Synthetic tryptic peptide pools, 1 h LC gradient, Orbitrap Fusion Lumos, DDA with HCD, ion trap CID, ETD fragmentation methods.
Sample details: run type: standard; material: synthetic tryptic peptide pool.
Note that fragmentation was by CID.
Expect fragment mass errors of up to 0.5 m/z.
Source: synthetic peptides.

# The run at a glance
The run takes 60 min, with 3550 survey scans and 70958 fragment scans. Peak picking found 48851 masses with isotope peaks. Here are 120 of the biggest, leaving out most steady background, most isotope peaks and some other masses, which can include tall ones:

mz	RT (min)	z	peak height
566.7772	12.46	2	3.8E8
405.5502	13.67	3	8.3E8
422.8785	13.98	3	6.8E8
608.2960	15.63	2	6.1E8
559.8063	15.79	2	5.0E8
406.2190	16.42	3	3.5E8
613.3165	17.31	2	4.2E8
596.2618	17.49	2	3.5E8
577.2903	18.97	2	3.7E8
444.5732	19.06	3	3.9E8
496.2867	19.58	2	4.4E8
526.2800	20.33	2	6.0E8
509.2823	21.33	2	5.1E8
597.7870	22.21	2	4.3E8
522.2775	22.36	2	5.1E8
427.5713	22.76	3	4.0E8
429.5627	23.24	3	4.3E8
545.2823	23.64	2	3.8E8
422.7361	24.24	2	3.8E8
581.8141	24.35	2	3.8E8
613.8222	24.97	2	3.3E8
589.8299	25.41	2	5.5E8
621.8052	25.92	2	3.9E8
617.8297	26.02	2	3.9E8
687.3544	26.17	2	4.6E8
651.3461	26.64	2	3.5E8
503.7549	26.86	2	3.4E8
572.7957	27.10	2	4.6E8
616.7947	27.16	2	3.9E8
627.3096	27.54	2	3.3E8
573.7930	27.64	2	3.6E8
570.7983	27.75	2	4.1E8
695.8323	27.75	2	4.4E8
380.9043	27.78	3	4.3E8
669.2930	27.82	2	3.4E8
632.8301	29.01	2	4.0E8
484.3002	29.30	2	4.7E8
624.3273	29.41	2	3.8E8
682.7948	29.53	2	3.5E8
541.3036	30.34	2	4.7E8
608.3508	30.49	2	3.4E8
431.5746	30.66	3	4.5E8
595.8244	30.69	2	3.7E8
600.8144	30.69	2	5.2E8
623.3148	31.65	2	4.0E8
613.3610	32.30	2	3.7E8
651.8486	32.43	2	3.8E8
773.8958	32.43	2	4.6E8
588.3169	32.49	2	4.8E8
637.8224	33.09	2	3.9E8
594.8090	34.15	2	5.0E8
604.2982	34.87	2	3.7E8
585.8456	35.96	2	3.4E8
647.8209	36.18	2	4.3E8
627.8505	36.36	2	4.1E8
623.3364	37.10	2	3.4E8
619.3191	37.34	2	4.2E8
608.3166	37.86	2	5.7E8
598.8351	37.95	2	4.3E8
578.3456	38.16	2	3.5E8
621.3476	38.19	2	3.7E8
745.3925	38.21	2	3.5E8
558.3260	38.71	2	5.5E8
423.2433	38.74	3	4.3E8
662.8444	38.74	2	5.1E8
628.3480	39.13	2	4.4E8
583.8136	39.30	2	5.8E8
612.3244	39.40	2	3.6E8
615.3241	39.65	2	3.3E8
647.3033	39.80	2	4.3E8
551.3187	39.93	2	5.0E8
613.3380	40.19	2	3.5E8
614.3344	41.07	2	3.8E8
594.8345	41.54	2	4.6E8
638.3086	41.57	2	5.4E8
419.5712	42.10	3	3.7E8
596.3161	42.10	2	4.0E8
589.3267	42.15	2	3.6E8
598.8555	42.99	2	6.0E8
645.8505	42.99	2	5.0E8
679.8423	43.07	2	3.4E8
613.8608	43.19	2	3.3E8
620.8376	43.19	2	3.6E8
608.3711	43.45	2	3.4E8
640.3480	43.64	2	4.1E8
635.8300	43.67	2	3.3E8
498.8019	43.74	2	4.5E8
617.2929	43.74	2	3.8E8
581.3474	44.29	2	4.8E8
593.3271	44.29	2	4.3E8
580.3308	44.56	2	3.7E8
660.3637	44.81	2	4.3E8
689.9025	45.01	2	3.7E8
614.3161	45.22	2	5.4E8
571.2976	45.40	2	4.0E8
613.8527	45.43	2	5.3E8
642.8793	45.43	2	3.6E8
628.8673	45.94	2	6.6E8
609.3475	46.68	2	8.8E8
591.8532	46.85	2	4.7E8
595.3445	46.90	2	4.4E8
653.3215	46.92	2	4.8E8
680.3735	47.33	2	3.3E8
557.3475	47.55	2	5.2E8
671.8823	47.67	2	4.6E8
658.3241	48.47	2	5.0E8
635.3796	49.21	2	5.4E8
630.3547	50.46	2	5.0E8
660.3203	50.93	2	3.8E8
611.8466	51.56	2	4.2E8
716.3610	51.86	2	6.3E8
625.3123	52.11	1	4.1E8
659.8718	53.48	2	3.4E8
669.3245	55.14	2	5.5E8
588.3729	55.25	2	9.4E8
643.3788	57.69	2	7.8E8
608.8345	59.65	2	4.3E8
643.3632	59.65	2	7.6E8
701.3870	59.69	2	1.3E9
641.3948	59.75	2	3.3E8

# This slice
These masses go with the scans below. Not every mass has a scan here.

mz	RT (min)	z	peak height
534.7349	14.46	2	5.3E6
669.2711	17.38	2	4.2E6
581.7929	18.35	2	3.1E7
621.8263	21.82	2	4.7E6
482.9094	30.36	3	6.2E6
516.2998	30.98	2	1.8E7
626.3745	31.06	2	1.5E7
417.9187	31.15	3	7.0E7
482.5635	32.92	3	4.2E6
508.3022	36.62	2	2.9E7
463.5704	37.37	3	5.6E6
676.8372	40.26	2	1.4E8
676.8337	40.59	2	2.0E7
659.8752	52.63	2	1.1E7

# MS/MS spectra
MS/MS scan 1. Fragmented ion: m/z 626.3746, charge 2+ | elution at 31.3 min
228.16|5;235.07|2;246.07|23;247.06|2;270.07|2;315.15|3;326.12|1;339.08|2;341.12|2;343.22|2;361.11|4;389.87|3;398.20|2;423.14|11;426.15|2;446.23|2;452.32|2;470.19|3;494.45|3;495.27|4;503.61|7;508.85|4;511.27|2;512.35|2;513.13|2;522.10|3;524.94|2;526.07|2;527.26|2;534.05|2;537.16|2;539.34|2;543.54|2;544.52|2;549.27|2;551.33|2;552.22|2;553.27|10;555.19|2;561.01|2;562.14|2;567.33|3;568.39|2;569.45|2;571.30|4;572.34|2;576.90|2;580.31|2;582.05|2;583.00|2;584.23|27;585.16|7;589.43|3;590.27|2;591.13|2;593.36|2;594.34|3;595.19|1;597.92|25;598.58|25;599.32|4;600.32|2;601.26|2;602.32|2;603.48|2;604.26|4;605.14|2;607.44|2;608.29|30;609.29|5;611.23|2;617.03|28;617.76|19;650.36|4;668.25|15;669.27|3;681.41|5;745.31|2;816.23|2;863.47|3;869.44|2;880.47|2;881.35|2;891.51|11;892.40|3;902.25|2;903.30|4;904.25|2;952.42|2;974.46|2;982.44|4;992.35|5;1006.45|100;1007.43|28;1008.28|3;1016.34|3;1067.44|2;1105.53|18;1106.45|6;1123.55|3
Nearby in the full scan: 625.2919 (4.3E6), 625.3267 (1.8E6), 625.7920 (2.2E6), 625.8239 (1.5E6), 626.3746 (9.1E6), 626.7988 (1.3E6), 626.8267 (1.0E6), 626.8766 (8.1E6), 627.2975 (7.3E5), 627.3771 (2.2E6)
Fragment matches: 228.16 -> y2-H2O; 246.07 -> y2; 361.11 -> y3; 470.19 -> b4; 553.27 -> y5-H2O or b10++; 571.30 -> y5; 572.34 -> y5 iso1; 584.23 -> b5; 585.16 -> b5 iso1; 617.03 -> precursor-H2O++; 650.36 -> y6-H2O; 668.25 -> y6; 669.27 -> y6 iso1; 681.41 -> b6; 863.47 -> a8; 891.51 -> b8; 892.40 -> b8 iso1; 982.44 -> y9; 1006.45 -> b9; 1007.43 -> b9 iso1; 1105.53 -> b10; 1106.45 -> b10 iso1
First choice: LRLSNPPIDVK
Match probability: 99%
Runners-up: none found

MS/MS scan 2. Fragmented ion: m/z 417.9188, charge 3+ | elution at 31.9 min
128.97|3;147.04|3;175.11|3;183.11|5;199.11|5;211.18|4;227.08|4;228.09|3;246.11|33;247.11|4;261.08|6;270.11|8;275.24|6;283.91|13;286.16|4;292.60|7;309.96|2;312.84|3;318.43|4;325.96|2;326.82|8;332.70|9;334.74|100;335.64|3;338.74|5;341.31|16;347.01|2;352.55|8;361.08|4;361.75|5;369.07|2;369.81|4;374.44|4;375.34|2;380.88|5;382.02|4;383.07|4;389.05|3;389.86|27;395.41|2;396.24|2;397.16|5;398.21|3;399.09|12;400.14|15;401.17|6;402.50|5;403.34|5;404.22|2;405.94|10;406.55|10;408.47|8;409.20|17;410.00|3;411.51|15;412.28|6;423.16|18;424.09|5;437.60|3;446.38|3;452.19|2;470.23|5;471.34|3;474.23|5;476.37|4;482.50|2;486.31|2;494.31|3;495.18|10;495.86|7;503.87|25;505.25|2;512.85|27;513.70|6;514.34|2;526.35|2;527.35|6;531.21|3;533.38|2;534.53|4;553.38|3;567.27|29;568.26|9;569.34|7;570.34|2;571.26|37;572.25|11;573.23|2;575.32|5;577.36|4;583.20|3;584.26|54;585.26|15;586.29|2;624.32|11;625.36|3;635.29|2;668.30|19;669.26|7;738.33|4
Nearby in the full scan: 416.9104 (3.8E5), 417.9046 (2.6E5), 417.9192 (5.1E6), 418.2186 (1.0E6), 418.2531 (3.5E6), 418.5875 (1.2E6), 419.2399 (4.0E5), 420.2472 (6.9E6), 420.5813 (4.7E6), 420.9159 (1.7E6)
The same neutral mass as scan 1, at another charge. The peaks in common include scan 1's b4, b5, y2, y3, y5 and y6.
Fragment matches: 147.04 -> y1; 246.11 -> y2; 270.11 -> b2; 334.74 -> y6++; 341.31 -> b6++; 361.08 -> y3; 389.86 -> b7++; 470.23 -> b4; 474.23 -> y4; 495.18 -> b9-NH3++ or b9-H2O++; 503.87 -> b9++; 567.27 -> b5-NH3; 568.26 -> b5-NH3 iso1; 571.26 -> y5; 572.25 -> y5 iso1; 584.26 -> b5; 585.26 -> b5 iso1; 668.30 -> y6; 669.26 -> y6 iso1
First choice: LRLSNPPIDVK
Match probability: 99%
Runners-up: none found

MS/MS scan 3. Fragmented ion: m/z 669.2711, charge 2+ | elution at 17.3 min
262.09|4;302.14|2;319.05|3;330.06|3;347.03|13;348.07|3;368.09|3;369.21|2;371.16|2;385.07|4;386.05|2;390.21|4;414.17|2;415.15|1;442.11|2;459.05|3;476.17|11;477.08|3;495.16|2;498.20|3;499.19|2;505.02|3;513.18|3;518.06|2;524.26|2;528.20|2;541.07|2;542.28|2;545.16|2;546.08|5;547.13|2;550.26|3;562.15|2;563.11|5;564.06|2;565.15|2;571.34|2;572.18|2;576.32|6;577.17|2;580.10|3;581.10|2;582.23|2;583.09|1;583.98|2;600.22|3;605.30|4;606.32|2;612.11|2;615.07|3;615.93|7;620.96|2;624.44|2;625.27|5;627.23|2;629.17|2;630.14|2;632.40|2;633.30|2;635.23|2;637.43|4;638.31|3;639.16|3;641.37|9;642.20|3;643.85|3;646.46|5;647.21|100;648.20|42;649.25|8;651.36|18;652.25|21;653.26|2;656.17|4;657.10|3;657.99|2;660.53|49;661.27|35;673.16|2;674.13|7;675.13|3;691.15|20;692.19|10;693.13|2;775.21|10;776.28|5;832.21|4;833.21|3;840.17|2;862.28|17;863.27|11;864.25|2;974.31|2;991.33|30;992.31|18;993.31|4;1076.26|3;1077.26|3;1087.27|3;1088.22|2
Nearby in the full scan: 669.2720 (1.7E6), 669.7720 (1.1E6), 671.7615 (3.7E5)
Fragment matches: 262.09 -> y2; 319.05 -> a2; 347.03 -> b2; 390.21 -> y3; 476.17 -> b3; 477.08 -> b3 iso1; 550.26 -> y4; 563.11 -> b4; 564.06 -> b4 iso1; 629.17 -> y5-H2O; 647.21 -> y5; 648.20 -> y5 iso1; 660.53 -> precursor-H2O++; 673.16 -> b5-H2O; 674.13 -> b5-NH3; 675.13 -> b5-NH3 iso1; 691.15 -> b5; 692.19 -> b5 iso1; 775.21 -> y6; 776.28 -> y6 iso1; 862.28 -> y7; 863.27 -> y7 iso1; 991.33 -> y8; 992.31 -> y8 iso1; 1076.26 -> b8
First choice: WC(cam)ESQPC(cam)QSR
Match probability: 99%
Runners-up: none found

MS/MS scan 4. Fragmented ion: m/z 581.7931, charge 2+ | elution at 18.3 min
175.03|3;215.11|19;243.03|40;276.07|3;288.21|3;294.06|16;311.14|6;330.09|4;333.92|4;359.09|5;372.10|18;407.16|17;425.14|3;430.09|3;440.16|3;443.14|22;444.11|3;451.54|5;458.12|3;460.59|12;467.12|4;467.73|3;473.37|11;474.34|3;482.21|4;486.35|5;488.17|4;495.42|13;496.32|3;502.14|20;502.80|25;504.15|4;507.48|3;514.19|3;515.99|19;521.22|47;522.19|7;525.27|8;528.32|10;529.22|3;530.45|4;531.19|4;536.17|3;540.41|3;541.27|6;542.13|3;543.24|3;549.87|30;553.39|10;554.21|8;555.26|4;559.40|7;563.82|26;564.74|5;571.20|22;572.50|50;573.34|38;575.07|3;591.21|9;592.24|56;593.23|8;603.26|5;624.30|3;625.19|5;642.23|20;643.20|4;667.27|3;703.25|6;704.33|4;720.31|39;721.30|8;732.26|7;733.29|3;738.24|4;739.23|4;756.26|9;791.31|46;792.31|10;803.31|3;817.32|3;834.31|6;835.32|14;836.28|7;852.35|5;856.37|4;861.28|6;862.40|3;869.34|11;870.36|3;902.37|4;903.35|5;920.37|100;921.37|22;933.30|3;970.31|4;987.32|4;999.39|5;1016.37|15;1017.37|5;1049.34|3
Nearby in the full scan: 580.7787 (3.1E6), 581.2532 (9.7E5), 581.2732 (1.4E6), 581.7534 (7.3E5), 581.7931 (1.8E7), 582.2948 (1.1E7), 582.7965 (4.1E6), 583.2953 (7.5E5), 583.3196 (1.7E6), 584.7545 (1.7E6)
Fragment matches: 215.11 -> a2; 243.03 -> b2; 276.07 -> y2-H2O; 294.06 -> y2; 372.10 -> b3; 407.16 -> y3; 425.14 -> b4-H2O; 443.14 -> b4; 444.11 -> b4 iso1; 460.59 -> y8++; 504.15 -> y4-NH3; 521.22 -> y4; 522.19 -> y4 iso1; 525.27 -> y9++; 543.24 -> a5; 571.20 -> b5; 572.50 -> precursor-H2O++; 592.24 -> y5; 593.23 -> y5 iso1; 624.30 -> b6-H2O; 625.19 -> b6-NH3; 642.23 -> b6; 643.20 -> b6 iso1; 703.25 -> y6-NH3; 720.31 -> y6; 721.30 -> y6 iso1; 738.24 -> b7-H2O; 739.23 -> b7-NH3; 756.26 -> b7; 791.31 -> y7; 792.31 -> y7 iso1; 852.35 -> b8-NH3; 869.34 -> b8; 870.36 -> b8 iso1; 902.37 -> y8-H2O; 903.35 -> y8-NH3; 920.37 -> y8; 921.37 -> y8 iso1; 999.39 -> b9-NH3; 1016.37 -> b9; 1017.37 -> b9 iso1; 1049.34 -> y9
First choice: LEEAQANIM(ox)K
Match probability: 99%
Runners-up: none found

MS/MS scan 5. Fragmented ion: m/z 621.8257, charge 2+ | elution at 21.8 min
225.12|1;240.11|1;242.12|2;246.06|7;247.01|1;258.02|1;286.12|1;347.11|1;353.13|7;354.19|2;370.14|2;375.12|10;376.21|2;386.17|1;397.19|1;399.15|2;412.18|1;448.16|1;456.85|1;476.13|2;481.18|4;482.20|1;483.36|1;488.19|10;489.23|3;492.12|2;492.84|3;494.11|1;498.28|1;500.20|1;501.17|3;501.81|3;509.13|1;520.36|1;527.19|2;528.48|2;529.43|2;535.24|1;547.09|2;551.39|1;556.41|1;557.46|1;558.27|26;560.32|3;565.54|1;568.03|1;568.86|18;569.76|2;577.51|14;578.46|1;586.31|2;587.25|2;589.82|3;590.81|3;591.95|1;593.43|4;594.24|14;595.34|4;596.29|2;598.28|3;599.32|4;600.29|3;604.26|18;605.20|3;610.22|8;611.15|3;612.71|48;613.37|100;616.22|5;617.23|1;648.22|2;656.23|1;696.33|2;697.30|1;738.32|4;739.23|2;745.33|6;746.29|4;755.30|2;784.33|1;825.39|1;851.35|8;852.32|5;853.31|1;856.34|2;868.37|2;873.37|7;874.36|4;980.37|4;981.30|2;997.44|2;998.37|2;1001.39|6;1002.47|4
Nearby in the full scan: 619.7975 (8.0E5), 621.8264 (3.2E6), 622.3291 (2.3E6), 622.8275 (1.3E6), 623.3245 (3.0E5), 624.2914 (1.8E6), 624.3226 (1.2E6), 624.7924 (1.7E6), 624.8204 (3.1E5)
Fragment matches: 246.06 -> y2; 353.13 -> b3-NH3; 354.19 -> b3-NH3 iso1; 370.14 -> b3; 375.12 -> y3; 376.21 -> y3 iso1; 481.18 -> b4-NH3; 482.20 -> b4-NH3 iso1; 488.19 -> y4; 489.23 -> y4 iso1; 501.17 -> y8++; 558.27 -> y9++; 577.51 -> b9++; 598.28 -> y5-H2O; 610.22 -> b5-NH3; 611.15 -> b5-NH3 iso1; 612.71 -> precursor-H2O++; 616.22 -> y5; 617.23 -> y5 iso1; 738.32 -> b6-NH3; 739.23 -> b6-NH3 iso1; 745.33 -> y6; 851.35 -> b7-NH3; 852.32 -> b7-NH3 iso1; 873.37 -> y7; 874.36 -> y7 iso1; 980.37 -> b8-NH3; 981.30 -> b8-NH3 iso1; 997.44 -> b8; 998.37 -> b8 iso1; 1001.39 -> y8; 1002.47 -> y8 iso1
First choice: QLQQEQLERA
Match probability: 99%
Runners-up: none found

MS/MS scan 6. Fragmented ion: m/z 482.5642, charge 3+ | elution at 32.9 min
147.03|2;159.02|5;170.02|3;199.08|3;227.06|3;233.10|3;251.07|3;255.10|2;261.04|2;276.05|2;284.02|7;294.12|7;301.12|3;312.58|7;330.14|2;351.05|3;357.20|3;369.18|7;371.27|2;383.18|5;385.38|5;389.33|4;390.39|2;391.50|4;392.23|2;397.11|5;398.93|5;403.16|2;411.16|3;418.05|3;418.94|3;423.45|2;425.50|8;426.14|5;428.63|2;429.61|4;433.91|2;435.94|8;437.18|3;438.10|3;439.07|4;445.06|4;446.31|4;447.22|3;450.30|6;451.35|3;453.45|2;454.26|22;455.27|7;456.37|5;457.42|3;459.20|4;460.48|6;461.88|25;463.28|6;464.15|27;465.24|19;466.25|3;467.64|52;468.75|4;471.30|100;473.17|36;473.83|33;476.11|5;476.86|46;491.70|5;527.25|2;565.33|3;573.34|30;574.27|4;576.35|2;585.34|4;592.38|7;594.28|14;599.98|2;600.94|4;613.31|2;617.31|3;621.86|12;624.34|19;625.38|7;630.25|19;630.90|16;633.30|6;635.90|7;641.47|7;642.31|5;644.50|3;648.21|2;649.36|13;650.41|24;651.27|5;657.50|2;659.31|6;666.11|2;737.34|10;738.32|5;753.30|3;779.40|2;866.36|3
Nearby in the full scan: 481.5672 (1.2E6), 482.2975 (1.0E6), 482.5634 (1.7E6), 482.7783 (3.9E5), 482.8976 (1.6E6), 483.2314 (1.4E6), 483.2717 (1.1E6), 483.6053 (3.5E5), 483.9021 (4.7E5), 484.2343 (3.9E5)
Fragment matches: no assignments
First choice: none found

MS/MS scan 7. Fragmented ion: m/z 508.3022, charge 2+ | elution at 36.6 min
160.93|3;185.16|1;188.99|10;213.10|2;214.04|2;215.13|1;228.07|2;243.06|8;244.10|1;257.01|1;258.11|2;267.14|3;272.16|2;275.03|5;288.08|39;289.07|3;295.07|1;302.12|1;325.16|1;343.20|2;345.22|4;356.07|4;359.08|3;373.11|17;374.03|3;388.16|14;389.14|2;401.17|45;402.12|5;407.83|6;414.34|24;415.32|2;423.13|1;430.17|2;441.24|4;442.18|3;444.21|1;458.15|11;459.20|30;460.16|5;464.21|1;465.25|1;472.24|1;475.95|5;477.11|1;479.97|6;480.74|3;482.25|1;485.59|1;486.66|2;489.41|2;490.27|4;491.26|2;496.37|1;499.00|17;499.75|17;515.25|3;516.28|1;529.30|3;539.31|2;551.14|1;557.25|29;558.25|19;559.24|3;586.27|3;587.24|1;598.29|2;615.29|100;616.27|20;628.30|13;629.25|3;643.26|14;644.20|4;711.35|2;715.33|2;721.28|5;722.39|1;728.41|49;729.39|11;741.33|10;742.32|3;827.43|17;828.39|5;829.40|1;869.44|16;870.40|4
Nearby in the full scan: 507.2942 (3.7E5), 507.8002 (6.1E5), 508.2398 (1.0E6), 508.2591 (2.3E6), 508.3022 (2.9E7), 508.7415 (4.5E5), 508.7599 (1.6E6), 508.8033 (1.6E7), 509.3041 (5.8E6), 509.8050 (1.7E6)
Fragment matches: 160.93 -> a2; 188.99 -> b2; 258.11 -> y2-NH3; 275.03 -> y2; 288.08 -> b3; 373.11 -> a4; 388.16 -> y3; 389.14 -> y3 iso1; 401.17 -> b4; 402.12 -> b4 iso1; 414.34 -> y8++; 430.17 -> a5; 441.24 -> y4-H2O; 458.15 -> b5; 459.20 -> y4; 460.16 -> y4 iso1; 499.00 -> precursor-H2O++; 539.31 -> b6-H2O; 557.25 -> b6; 558.25 -> y5; 559.24 -> y5 iso1; 615.29 -> y6; 616.27 -> y6 iso1; 628.30 -> b7; 629.25 -> b7 iso1; 728.41 -> y7; 729.39 -> y7 iso1; 741.33 -> b8; 742.32 -> b8 iso1; 827.43 -> y8; 828.39 -> y8 iso1; 869.44 -> b9; 870.40 -> b9 iso1
First choice: GMVLGVAIQK
Match probability: 99%
Runners-up: none found

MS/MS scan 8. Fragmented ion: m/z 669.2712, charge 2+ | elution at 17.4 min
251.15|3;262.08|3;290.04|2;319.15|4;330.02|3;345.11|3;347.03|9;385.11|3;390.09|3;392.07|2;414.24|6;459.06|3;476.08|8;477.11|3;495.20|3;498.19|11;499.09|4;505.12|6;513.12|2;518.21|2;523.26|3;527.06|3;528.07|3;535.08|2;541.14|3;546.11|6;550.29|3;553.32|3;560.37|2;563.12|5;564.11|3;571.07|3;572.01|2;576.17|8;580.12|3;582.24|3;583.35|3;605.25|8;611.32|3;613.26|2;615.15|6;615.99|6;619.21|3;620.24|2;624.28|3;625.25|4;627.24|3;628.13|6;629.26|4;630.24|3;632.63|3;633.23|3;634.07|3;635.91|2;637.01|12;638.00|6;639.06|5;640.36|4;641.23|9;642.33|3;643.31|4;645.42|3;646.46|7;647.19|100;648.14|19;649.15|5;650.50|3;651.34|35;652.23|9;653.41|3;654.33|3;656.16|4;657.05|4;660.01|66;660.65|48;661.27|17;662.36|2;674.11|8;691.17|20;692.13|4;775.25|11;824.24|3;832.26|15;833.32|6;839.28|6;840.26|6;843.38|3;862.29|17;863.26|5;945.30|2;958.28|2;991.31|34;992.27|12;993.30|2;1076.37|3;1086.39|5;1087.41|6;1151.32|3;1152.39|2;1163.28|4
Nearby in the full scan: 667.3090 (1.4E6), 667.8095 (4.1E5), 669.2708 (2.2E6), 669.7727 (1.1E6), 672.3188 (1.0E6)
The same precursor as scan 3 and at about the same time. Recurring here: scan 3's b8, y2, y3, y4, y5, y6, y7 and y8.
Fragment matches: 262.08 -> y2; 347.03 -> b2; 390.09 -> y3; 476.08 -> b3; 477.11 -> b3 iso1; 535.08 -> a4; 550.29 -> y4; 563.12 -> b4; 564.11 -> b4 iso1; 576.17 -> y9++; 647.19 -> y5; 648.14 -> y5 iso1; 660.01 -> precursor-H2O++; 674.11 -> b5-NH3; 691.17 -> b5; 692.13 -> b5 iso1; 775.25 -> y6; 862.29 -> y7; 863.26 -> y7 iso1; 991.31 -> y8; 992.27 -> y8 iso1; 1076.37 -> b8; 1151.32 -> y9; 1152.39 -> y9 iso1; 1163.28 -> b9
First choice: WC(cam)ESQPC(cam)QSR
Match probability: 99%
Runners-up: none found

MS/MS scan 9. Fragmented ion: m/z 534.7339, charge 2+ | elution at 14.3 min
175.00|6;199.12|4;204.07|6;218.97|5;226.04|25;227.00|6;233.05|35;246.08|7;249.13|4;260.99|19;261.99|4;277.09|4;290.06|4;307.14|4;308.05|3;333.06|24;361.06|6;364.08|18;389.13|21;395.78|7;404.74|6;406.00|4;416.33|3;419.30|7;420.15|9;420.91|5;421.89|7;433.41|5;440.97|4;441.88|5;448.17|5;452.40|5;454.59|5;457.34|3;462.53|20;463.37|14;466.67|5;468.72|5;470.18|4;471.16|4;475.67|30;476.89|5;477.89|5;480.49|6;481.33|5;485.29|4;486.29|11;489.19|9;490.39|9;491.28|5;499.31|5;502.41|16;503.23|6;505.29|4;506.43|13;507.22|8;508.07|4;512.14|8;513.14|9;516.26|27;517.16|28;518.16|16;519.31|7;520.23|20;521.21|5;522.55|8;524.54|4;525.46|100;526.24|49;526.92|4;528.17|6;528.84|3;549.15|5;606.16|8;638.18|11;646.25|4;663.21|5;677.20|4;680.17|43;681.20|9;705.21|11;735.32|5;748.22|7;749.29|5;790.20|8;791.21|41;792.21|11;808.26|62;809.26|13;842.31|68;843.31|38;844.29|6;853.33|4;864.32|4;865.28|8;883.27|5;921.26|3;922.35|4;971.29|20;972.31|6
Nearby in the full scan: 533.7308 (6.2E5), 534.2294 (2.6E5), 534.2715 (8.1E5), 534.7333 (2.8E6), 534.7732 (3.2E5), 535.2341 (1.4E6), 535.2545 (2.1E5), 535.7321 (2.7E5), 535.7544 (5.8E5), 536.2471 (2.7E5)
Fragment matches: 204.07 -> y2; 233.05 -> a2; 260.99 -> b2; 361.06 -> a3; 364.08 -> y3; 389.13 -> b3; 486.29 -> y8++; 520.23 -> y5; 521.21 -> y5 iso1; 525.46 -> precursor-H2O++; 549.15 -> b4; 606.16 -> b5; 663.21 -> y6-NH3; 680.17 -> y6; 681.20 -> y6 iso1; 705.21 -> b6; 791.21 -> y7-NH3; 792.21 -> y7-NH3 iso1; 808.26 -> y7; 809.26 -> y7 iso1; 865.28 -> b7; 922.35 -> b8; 971.29 -> y8; 972.31 -> y8 iso1
First choice: PYQC(cam)GVC(cam)GK
Match probability: 99%
Runners-up: none found

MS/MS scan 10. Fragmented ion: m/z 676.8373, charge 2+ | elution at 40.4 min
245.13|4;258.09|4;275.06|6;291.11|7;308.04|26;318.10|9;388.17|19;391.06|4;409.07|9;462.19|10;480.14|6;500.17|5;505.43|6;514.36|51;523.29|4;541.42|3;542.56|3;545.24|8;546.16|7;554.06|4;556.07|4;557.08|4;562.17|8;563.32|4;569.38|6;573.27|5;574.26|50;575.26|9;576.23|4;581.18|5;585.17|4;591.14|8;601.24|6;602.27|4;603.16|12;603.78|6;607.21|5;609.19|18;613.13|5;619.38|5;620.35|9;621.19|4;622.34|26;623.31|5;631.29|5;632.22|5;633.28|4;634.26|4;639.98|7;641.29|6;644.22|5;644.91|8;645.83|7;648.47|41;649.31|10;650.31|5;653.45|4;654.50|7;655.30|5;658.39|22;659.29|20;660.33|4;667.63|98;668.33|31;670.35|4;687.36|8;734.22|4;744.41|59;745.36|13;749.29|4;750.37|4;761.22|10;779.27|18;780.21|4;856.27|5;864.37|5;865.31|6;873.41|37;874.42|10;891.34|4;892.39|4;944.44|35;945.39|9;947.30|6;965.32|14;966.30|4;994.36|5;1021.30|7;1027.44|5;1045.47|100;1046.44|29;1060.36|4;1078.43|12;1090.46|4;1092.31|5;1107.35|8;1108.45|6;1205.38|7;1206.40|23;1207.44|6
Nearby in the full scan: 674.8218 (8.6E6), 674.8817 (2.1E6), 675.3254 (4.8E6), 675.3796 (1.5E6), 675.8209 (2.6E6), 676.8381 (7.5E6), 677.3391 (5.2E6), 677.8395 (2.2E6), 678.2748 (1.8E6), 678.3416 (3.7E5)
Fragment matches: 258.09 -> y2-NH3; 275.06 -> y2; 308.04 -> b2; 388.17 -> y3; 391.06 -> b3-H2O; 409.07 -> b3; 462.19 -> b4-H2O; 480.14 -> b4; 514.36 -> y9-H2O++; 574.26 -> y4; 575.26 -> y4 iso1; 581.18 -> a5; 591.14 -> b5-H2O; 603.16 -> y10++; 609.19 -> b5; 667.63 -> precursor-H2O++; 670.35 -> y5-NH3; 687.36 -> y5; 744.41 -> y6; 745.36 -> y6 iso1; 761.22 -> b7-H2O; 779.27 -> b7; 780.21 -> b7 iso1; 873.41 -> y7; 874.42 -> y7 iso1; 944.44 -> y8; 945.39 -> y8 iso1; 947.30 -> b8-H2O; 965.32 -> b8; 966.30 -> b8 iso1; 1027.44 -> y9-H2O; 1045.47 -> y9; 1046.44 -> y9 iso1; 1060.36 -> b9-H2O; 1078.43 -> b9; 1206.40 -> b10; 1207.44 -> b10 iso1
First choice: FC(cam)TAEGLWLQK
Match probability: 99%
Runners-up: none found

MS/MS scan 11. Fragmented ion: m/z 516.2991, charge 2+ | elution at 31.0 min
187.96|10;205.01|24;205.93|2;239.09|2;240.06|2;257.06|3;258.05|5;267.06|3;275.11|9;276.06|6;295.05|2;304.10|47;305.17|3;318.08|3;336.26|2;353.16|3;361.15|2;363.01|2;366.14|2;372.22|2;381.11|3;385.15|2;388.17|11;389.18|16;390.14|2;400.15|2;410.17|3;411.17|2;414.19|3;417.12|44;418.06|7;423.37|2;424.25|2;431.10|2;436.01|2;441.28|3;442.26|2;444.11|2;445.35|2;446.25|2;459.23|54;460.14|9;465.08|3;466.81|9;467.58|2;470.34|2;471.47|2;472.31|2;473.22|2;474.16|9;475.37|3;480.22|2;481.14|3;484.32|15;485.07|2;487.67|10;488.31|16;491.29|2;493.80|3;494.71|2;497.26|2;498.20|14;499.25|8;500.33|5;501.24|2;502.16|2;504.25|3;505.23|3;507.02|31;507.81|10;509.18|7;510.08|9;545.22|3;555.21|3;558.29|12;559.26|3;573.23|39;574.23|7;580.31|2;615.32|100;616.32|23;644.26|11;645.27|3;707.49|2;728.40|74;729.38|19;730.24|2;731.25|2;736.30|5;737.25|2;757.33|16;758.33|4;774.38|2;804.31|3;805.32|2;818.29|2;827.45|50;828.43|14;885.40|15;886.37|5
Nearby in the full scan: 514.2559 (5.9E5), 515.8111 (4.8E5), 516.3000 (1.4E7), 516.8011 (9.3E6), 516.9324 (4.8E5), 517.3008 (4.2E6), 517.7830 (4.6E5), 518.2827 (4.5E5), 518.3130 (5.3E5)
Compared with scan 7, this peptide measures about 15.99 Da heavier. Recurring here: that scan's y2, y3, y4, y5, y6, y7, y8 and y8++. Moved by the same mass: scan 7's b2 to 205.01, b3 to 304.10, b4 to 417.12, b5 to 474.16, b6 to 573.23.
Fragment matches: 187.96 -> b2-NH3; 205.01 -> b2; 257.06 -> y2-H2O; 258.05 -> y2-NH3; 275.11 -> y2; 304.10 -> b3; 388.17 -> y3; 389.18 -> a4; 414.19 -> y8++; 417.12 -> b4; 418.06 -> b4 iso1; 441.28 -> y4-H2O; 459.23 -> y4; 460.14 -> y4 iso1; 474.16 -> b5; 487.67 -> y9++; 507.02 -> precursor-H2O++; 545.22 -> a6; 555.21 -> b6-H2O; 558.29 -> y5; 559.26 -> y5 iso1; 573.23 -> b6; 574.23 -> b6 iso1; 615.32 -> y6; 616.32 -> y6 iso1; 644.26 -> b7; 645.27 -> b7 iso1; 728.40 -> y7; 729.38 -> y7 iso1; 757.33 -> b8; 758.33 -> b8 iso1; 827.45 -> y8; 828.43 -> y8 iso1; 885.40 -> b9; 886.37 -> b9 iso1
First choice: GM(ox)VLGVAIQK
Match probability: 99%
Runners-up: none found

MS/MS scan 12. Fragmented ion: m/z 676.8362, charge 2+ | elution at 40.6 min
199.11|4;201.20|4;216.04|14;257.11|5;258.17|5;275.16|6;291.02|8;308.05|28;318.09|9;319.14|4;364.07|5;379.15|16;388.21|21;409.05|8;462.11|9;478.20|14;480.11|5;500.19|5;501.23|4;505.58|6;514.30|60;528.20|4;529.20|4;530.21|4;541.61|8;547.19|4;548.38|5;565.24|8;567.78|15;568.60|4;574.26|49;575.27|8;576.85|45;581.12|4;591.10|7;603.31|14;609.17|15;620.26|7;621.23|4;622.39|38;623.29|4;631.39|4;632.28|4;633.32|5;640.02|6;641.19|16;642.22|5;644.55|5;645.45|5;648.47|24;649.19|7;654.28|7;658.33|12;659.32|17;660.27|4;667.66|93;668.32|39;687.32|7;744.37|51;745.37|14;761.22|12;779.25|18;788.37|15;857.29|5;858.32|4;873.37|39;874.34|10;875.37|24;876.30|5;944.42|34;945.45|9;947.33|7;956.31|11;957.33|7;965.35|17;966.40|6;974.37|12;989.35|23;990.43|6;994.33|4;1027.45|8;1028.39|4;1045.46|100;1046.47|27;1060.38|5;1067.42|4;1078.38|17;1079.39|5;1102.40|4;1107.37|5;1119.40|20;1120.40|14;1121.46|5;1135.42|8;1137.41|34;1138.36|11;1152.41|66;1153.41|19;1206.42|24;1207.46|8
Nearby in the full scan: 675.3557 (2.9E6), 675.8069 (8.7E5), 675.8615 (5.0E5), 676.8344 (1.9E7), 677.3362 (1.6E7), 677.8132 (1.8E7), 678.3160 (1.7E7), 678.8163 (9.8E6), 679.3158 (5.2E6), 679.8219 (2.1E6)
Same precursor as scan 10 and at about the same time. The peaks in common include scan 10's y3, y4, y5, y6, y7, y8, y9 and y10++.
Fragment matches: 257.11 -> y2-H2O; 275.16 -> y2; 291.02 -> b2-NH3; 308.05 -> b2; 388.21 -> y3; 409.05 -> b3; 462.11 -> b4-H2O; 480.11 -> b4; 514.30 -> y9-H2O++; 574.26 -> y4; 575.27 -> y4 iso1; 581.12 -> a5; 591.10 -> b5-H2O; 603.31 -> y10++; 609.17 -> b5; 667.66 -> precursor-H2O++; 687.32 -> y5; 744.37 -> y6; 745.37 -> y6 iso1; 761.22 -> b7-H2O; 779.25 -> b7; 873.37 -> y7; 874.34 -> y7 iso1; 944.42 -> y8; 945.45 -> y8 iso1; 947.33 -> b8-H2O; 965.35 -> b8; 966.40 -> b8 iso1; 1027.45 -> y9-H2O; 1045.46 -> y9; 1046.47 -> y9 iso1; 1060.38 -> b9-H2O; 1078.38 -> b9; 1079.39 -> b9 iso1; 1206.42 -> b10; 1207.46 -> b10 iso1
First choice: FC(cam)TAEGLWLQK
Match probability: 99%
Runners-up: none found

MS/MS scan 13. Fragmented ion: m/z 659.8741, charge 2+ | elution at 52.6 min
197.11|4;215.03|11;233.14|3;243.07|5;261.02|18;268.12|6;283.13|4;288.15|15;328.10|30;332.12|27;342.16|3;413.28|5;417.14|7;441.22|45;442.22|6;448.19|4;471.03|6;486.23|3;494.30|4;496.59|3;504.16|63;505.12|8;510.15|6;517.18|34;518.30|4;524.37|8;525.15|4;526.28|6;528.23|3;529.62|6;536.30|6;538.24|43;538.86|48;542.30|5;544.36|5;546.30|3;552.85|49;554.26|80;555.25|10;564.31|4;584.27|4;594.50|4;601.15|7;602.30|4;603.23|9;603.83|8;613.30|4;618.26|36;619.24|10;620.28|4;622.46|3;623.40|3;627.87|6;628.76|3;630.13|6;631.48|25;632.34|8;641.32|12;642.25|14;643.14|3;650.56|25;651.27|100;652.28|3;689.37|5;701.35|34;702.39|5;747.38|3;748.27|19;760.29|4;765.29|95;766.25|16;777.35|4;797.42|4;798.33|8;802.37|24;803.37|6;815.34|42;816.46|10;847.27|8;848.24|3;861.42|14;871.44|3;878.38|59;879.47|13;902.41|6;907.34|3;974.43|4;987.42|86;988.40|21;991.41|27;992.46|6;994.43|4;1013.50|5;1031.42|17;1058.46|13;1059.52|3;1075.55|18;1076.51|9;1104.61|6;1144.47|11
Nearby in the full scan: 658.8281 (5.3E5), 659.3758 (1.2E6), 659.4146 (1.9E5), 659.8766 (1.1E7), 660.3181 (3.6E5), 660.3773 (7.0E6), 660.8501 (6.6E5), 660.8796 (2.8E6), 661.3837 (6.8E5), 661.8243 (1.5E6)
Fragment matches: 215.03 -> b2; 288.15 -> y2; 328.10 -> b3; 413.28 -> a4; 417.14 -> y3; 441.22 -> b4; 442.22 -> b4 iso1; 486.23 -> y4-H2O; 504.16 -> y4; 505.12 -> y4 iso1; 526.28 -> a5; 536.30 -> b5-H2O; 552.85 -> y9++; 554.26 -> b5; 555.25 -> b5 iso1; 618.26 -> y5; 619.24 -> y5 iso1; 651.27 -> precursor-H2O++; 701.35 -> b6; 702.39 -> b6 iso1; 747.38 -> y6-H2O; 748.27 -> y6-NH3; 765.29 -> y6; 766.25 -> y6 iso1; 797.42 -> b7-H2O; 798.33 -> b7-NH3; 815.34 -> b7; 816.46 -> b7 iso1; 861.42 -> y7-NH3; 878.38 -> y7; 879.47 -> y7 iso1; 902.41 -> b8; 974.43 -> y8-NH3; 991.41 -> y8; 992.46 -> y8 iso1; 1013.50 -> b9-H2O; 1031.42 -> b9; 1104.61 -> y9; 1144.47 -> b10
First choice: DVLLLFNSELR
Match probability: 99%
Runners-up: none found

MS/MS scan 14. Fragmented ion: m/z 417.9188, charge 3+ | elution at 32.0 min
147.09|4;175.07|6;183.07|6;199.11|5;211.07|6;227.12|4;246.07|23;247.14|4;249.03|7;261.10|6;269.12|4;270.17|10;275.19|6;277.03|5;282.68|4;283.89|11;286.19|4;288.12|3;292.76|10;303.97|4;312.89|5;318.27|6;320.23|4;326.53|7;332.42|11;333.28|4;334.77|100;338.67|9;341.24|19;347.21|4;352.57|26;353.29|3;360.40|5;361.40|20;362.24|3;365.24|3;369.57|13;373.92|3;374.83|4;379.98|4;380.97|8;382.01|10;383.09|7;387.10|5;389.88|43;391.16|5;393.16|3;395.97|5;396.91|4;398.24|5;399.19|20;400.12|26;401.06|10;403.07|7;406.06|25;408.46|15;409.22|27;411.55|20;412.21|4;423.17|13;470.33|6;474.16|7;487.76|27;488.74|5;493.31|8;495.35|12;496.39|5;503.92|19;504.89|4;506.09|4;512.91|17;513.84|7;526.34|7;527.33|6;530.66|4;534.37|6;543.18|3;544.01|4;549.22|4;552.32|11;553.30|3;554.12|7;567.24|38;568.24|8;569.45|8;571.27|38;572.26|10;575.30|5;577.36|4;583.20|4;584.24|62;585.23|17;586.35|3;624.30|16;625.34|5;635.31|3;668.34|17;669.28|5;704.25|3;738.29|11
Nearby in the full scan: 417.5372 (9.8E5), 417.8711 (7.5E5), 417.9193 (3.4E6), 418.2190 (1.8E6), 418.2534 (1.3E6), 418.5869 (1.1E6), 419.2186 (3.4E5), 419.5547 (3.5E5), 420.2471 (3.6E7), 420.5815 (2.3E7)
Same precursor as scan 2 and at about the same time. The peaks in common include that scan's b7++, b9++, y1, y2, y4, y5, y6 and y6++.
Fragment matches: 147.09 -> y1; 246.07 -> y2; 270.17 -> b2; 292.76 -> b5++; 334.77 -> y6++; 341.24 -> b6++; 365.24 -> b3-H2O; 389.88 -> b7++; 470.33 -> b4; 474.16 -> y4; 503.92 -> b9++; 571.27 -> y5; 572.26 -> y5 iso1; 584.24 -> b5; 585.23 -> b5 iso1; 668.34 -> y6; 669.28 -> y6 iso1
First choice: LRLSNPPIDVK
Match probability: 99%
Runners-up: none found

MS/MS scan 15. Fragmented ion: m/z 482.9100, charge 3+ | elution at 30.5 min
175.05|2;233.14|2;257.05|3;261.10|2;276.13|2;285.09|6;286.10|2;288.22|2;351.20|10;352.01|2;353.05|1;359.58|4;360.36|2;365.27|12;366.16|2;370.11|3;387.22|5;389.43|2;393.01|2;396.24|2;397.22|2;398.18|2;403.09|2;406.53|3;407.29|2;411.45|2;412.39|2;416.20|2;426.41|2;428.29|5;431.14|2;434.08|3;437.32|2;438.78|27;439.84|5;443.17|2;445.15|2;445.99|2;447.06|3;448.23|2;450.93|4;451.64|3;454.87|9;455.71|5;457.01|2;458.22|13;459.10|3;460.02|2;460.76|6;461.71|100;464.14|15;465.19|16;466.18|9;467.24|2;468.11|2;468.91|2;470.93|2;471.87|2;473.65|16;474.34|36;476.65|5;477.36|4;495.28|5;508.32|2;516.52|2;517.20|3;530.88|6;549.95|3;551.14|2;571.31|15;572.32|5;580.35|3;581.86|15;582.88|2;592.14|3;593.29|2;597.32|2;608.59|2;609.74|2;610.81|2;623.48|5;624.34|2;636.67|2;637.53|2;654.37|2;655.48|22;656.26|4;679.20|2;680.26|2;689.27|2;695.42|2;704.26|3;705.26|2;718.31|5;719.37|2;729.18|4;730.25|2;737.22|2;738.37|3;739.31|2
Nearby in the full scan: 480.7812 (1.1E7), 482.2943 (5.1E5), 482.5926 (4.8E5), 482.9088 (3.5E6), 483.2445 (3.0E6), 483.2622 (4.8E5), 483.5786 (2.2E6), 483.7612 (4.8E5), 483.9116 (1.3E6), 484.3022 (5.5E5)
Fragment matches: 257.05 -> a2; 285.09 -> b2; 365.27 -> b5++; 387.22 -> y3; 428.29 -> y7++; 438.78 -> b6++; 458.22 -> y4; 459.10 -> y4 iso1; 508.32 -> y8++; 571.31 -> y5; 572.32 -> y5 iso1; 581.86 -> y9++; 592.14 -> b4; 593.29 -> b4 iso1; 655.48 -> y10++; 718.31 -> y6; 719.37 -> y6 iso1; 729.18 -> b5; 730.25 -> b5 iso1
First choice: HFFC(cam)HM(ox)LAVIR
Match probability: 99%
Runners-up: none found

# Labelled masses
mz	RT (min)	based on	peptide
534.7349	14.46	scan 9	PYQC(cam)GVC(cam)GK
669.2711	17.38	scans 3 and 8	WC(cam)ESQPC(cam)QSR
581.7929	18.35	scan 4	LEEAQANIM(ox)K
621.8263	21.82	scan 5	QLQQEQLERA
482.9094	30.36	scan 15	HFFC(cam)HM(ox)LAVIR
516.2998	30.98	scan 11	GM(ox)VLGVAIQK
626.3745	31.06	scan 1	LRLSNPPIDVK
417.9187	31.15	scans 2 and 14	LRLSNPPIDVK
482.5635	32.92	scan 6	unlabelled
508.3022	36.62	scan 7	GMVLGVAIQK
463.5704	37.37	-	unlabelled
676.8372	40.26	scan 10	FC(cam)TAEGLWLQK
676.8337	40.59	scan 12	FC(cam)TAEGLWLQK
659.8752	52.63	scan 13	DVLLLFNSELR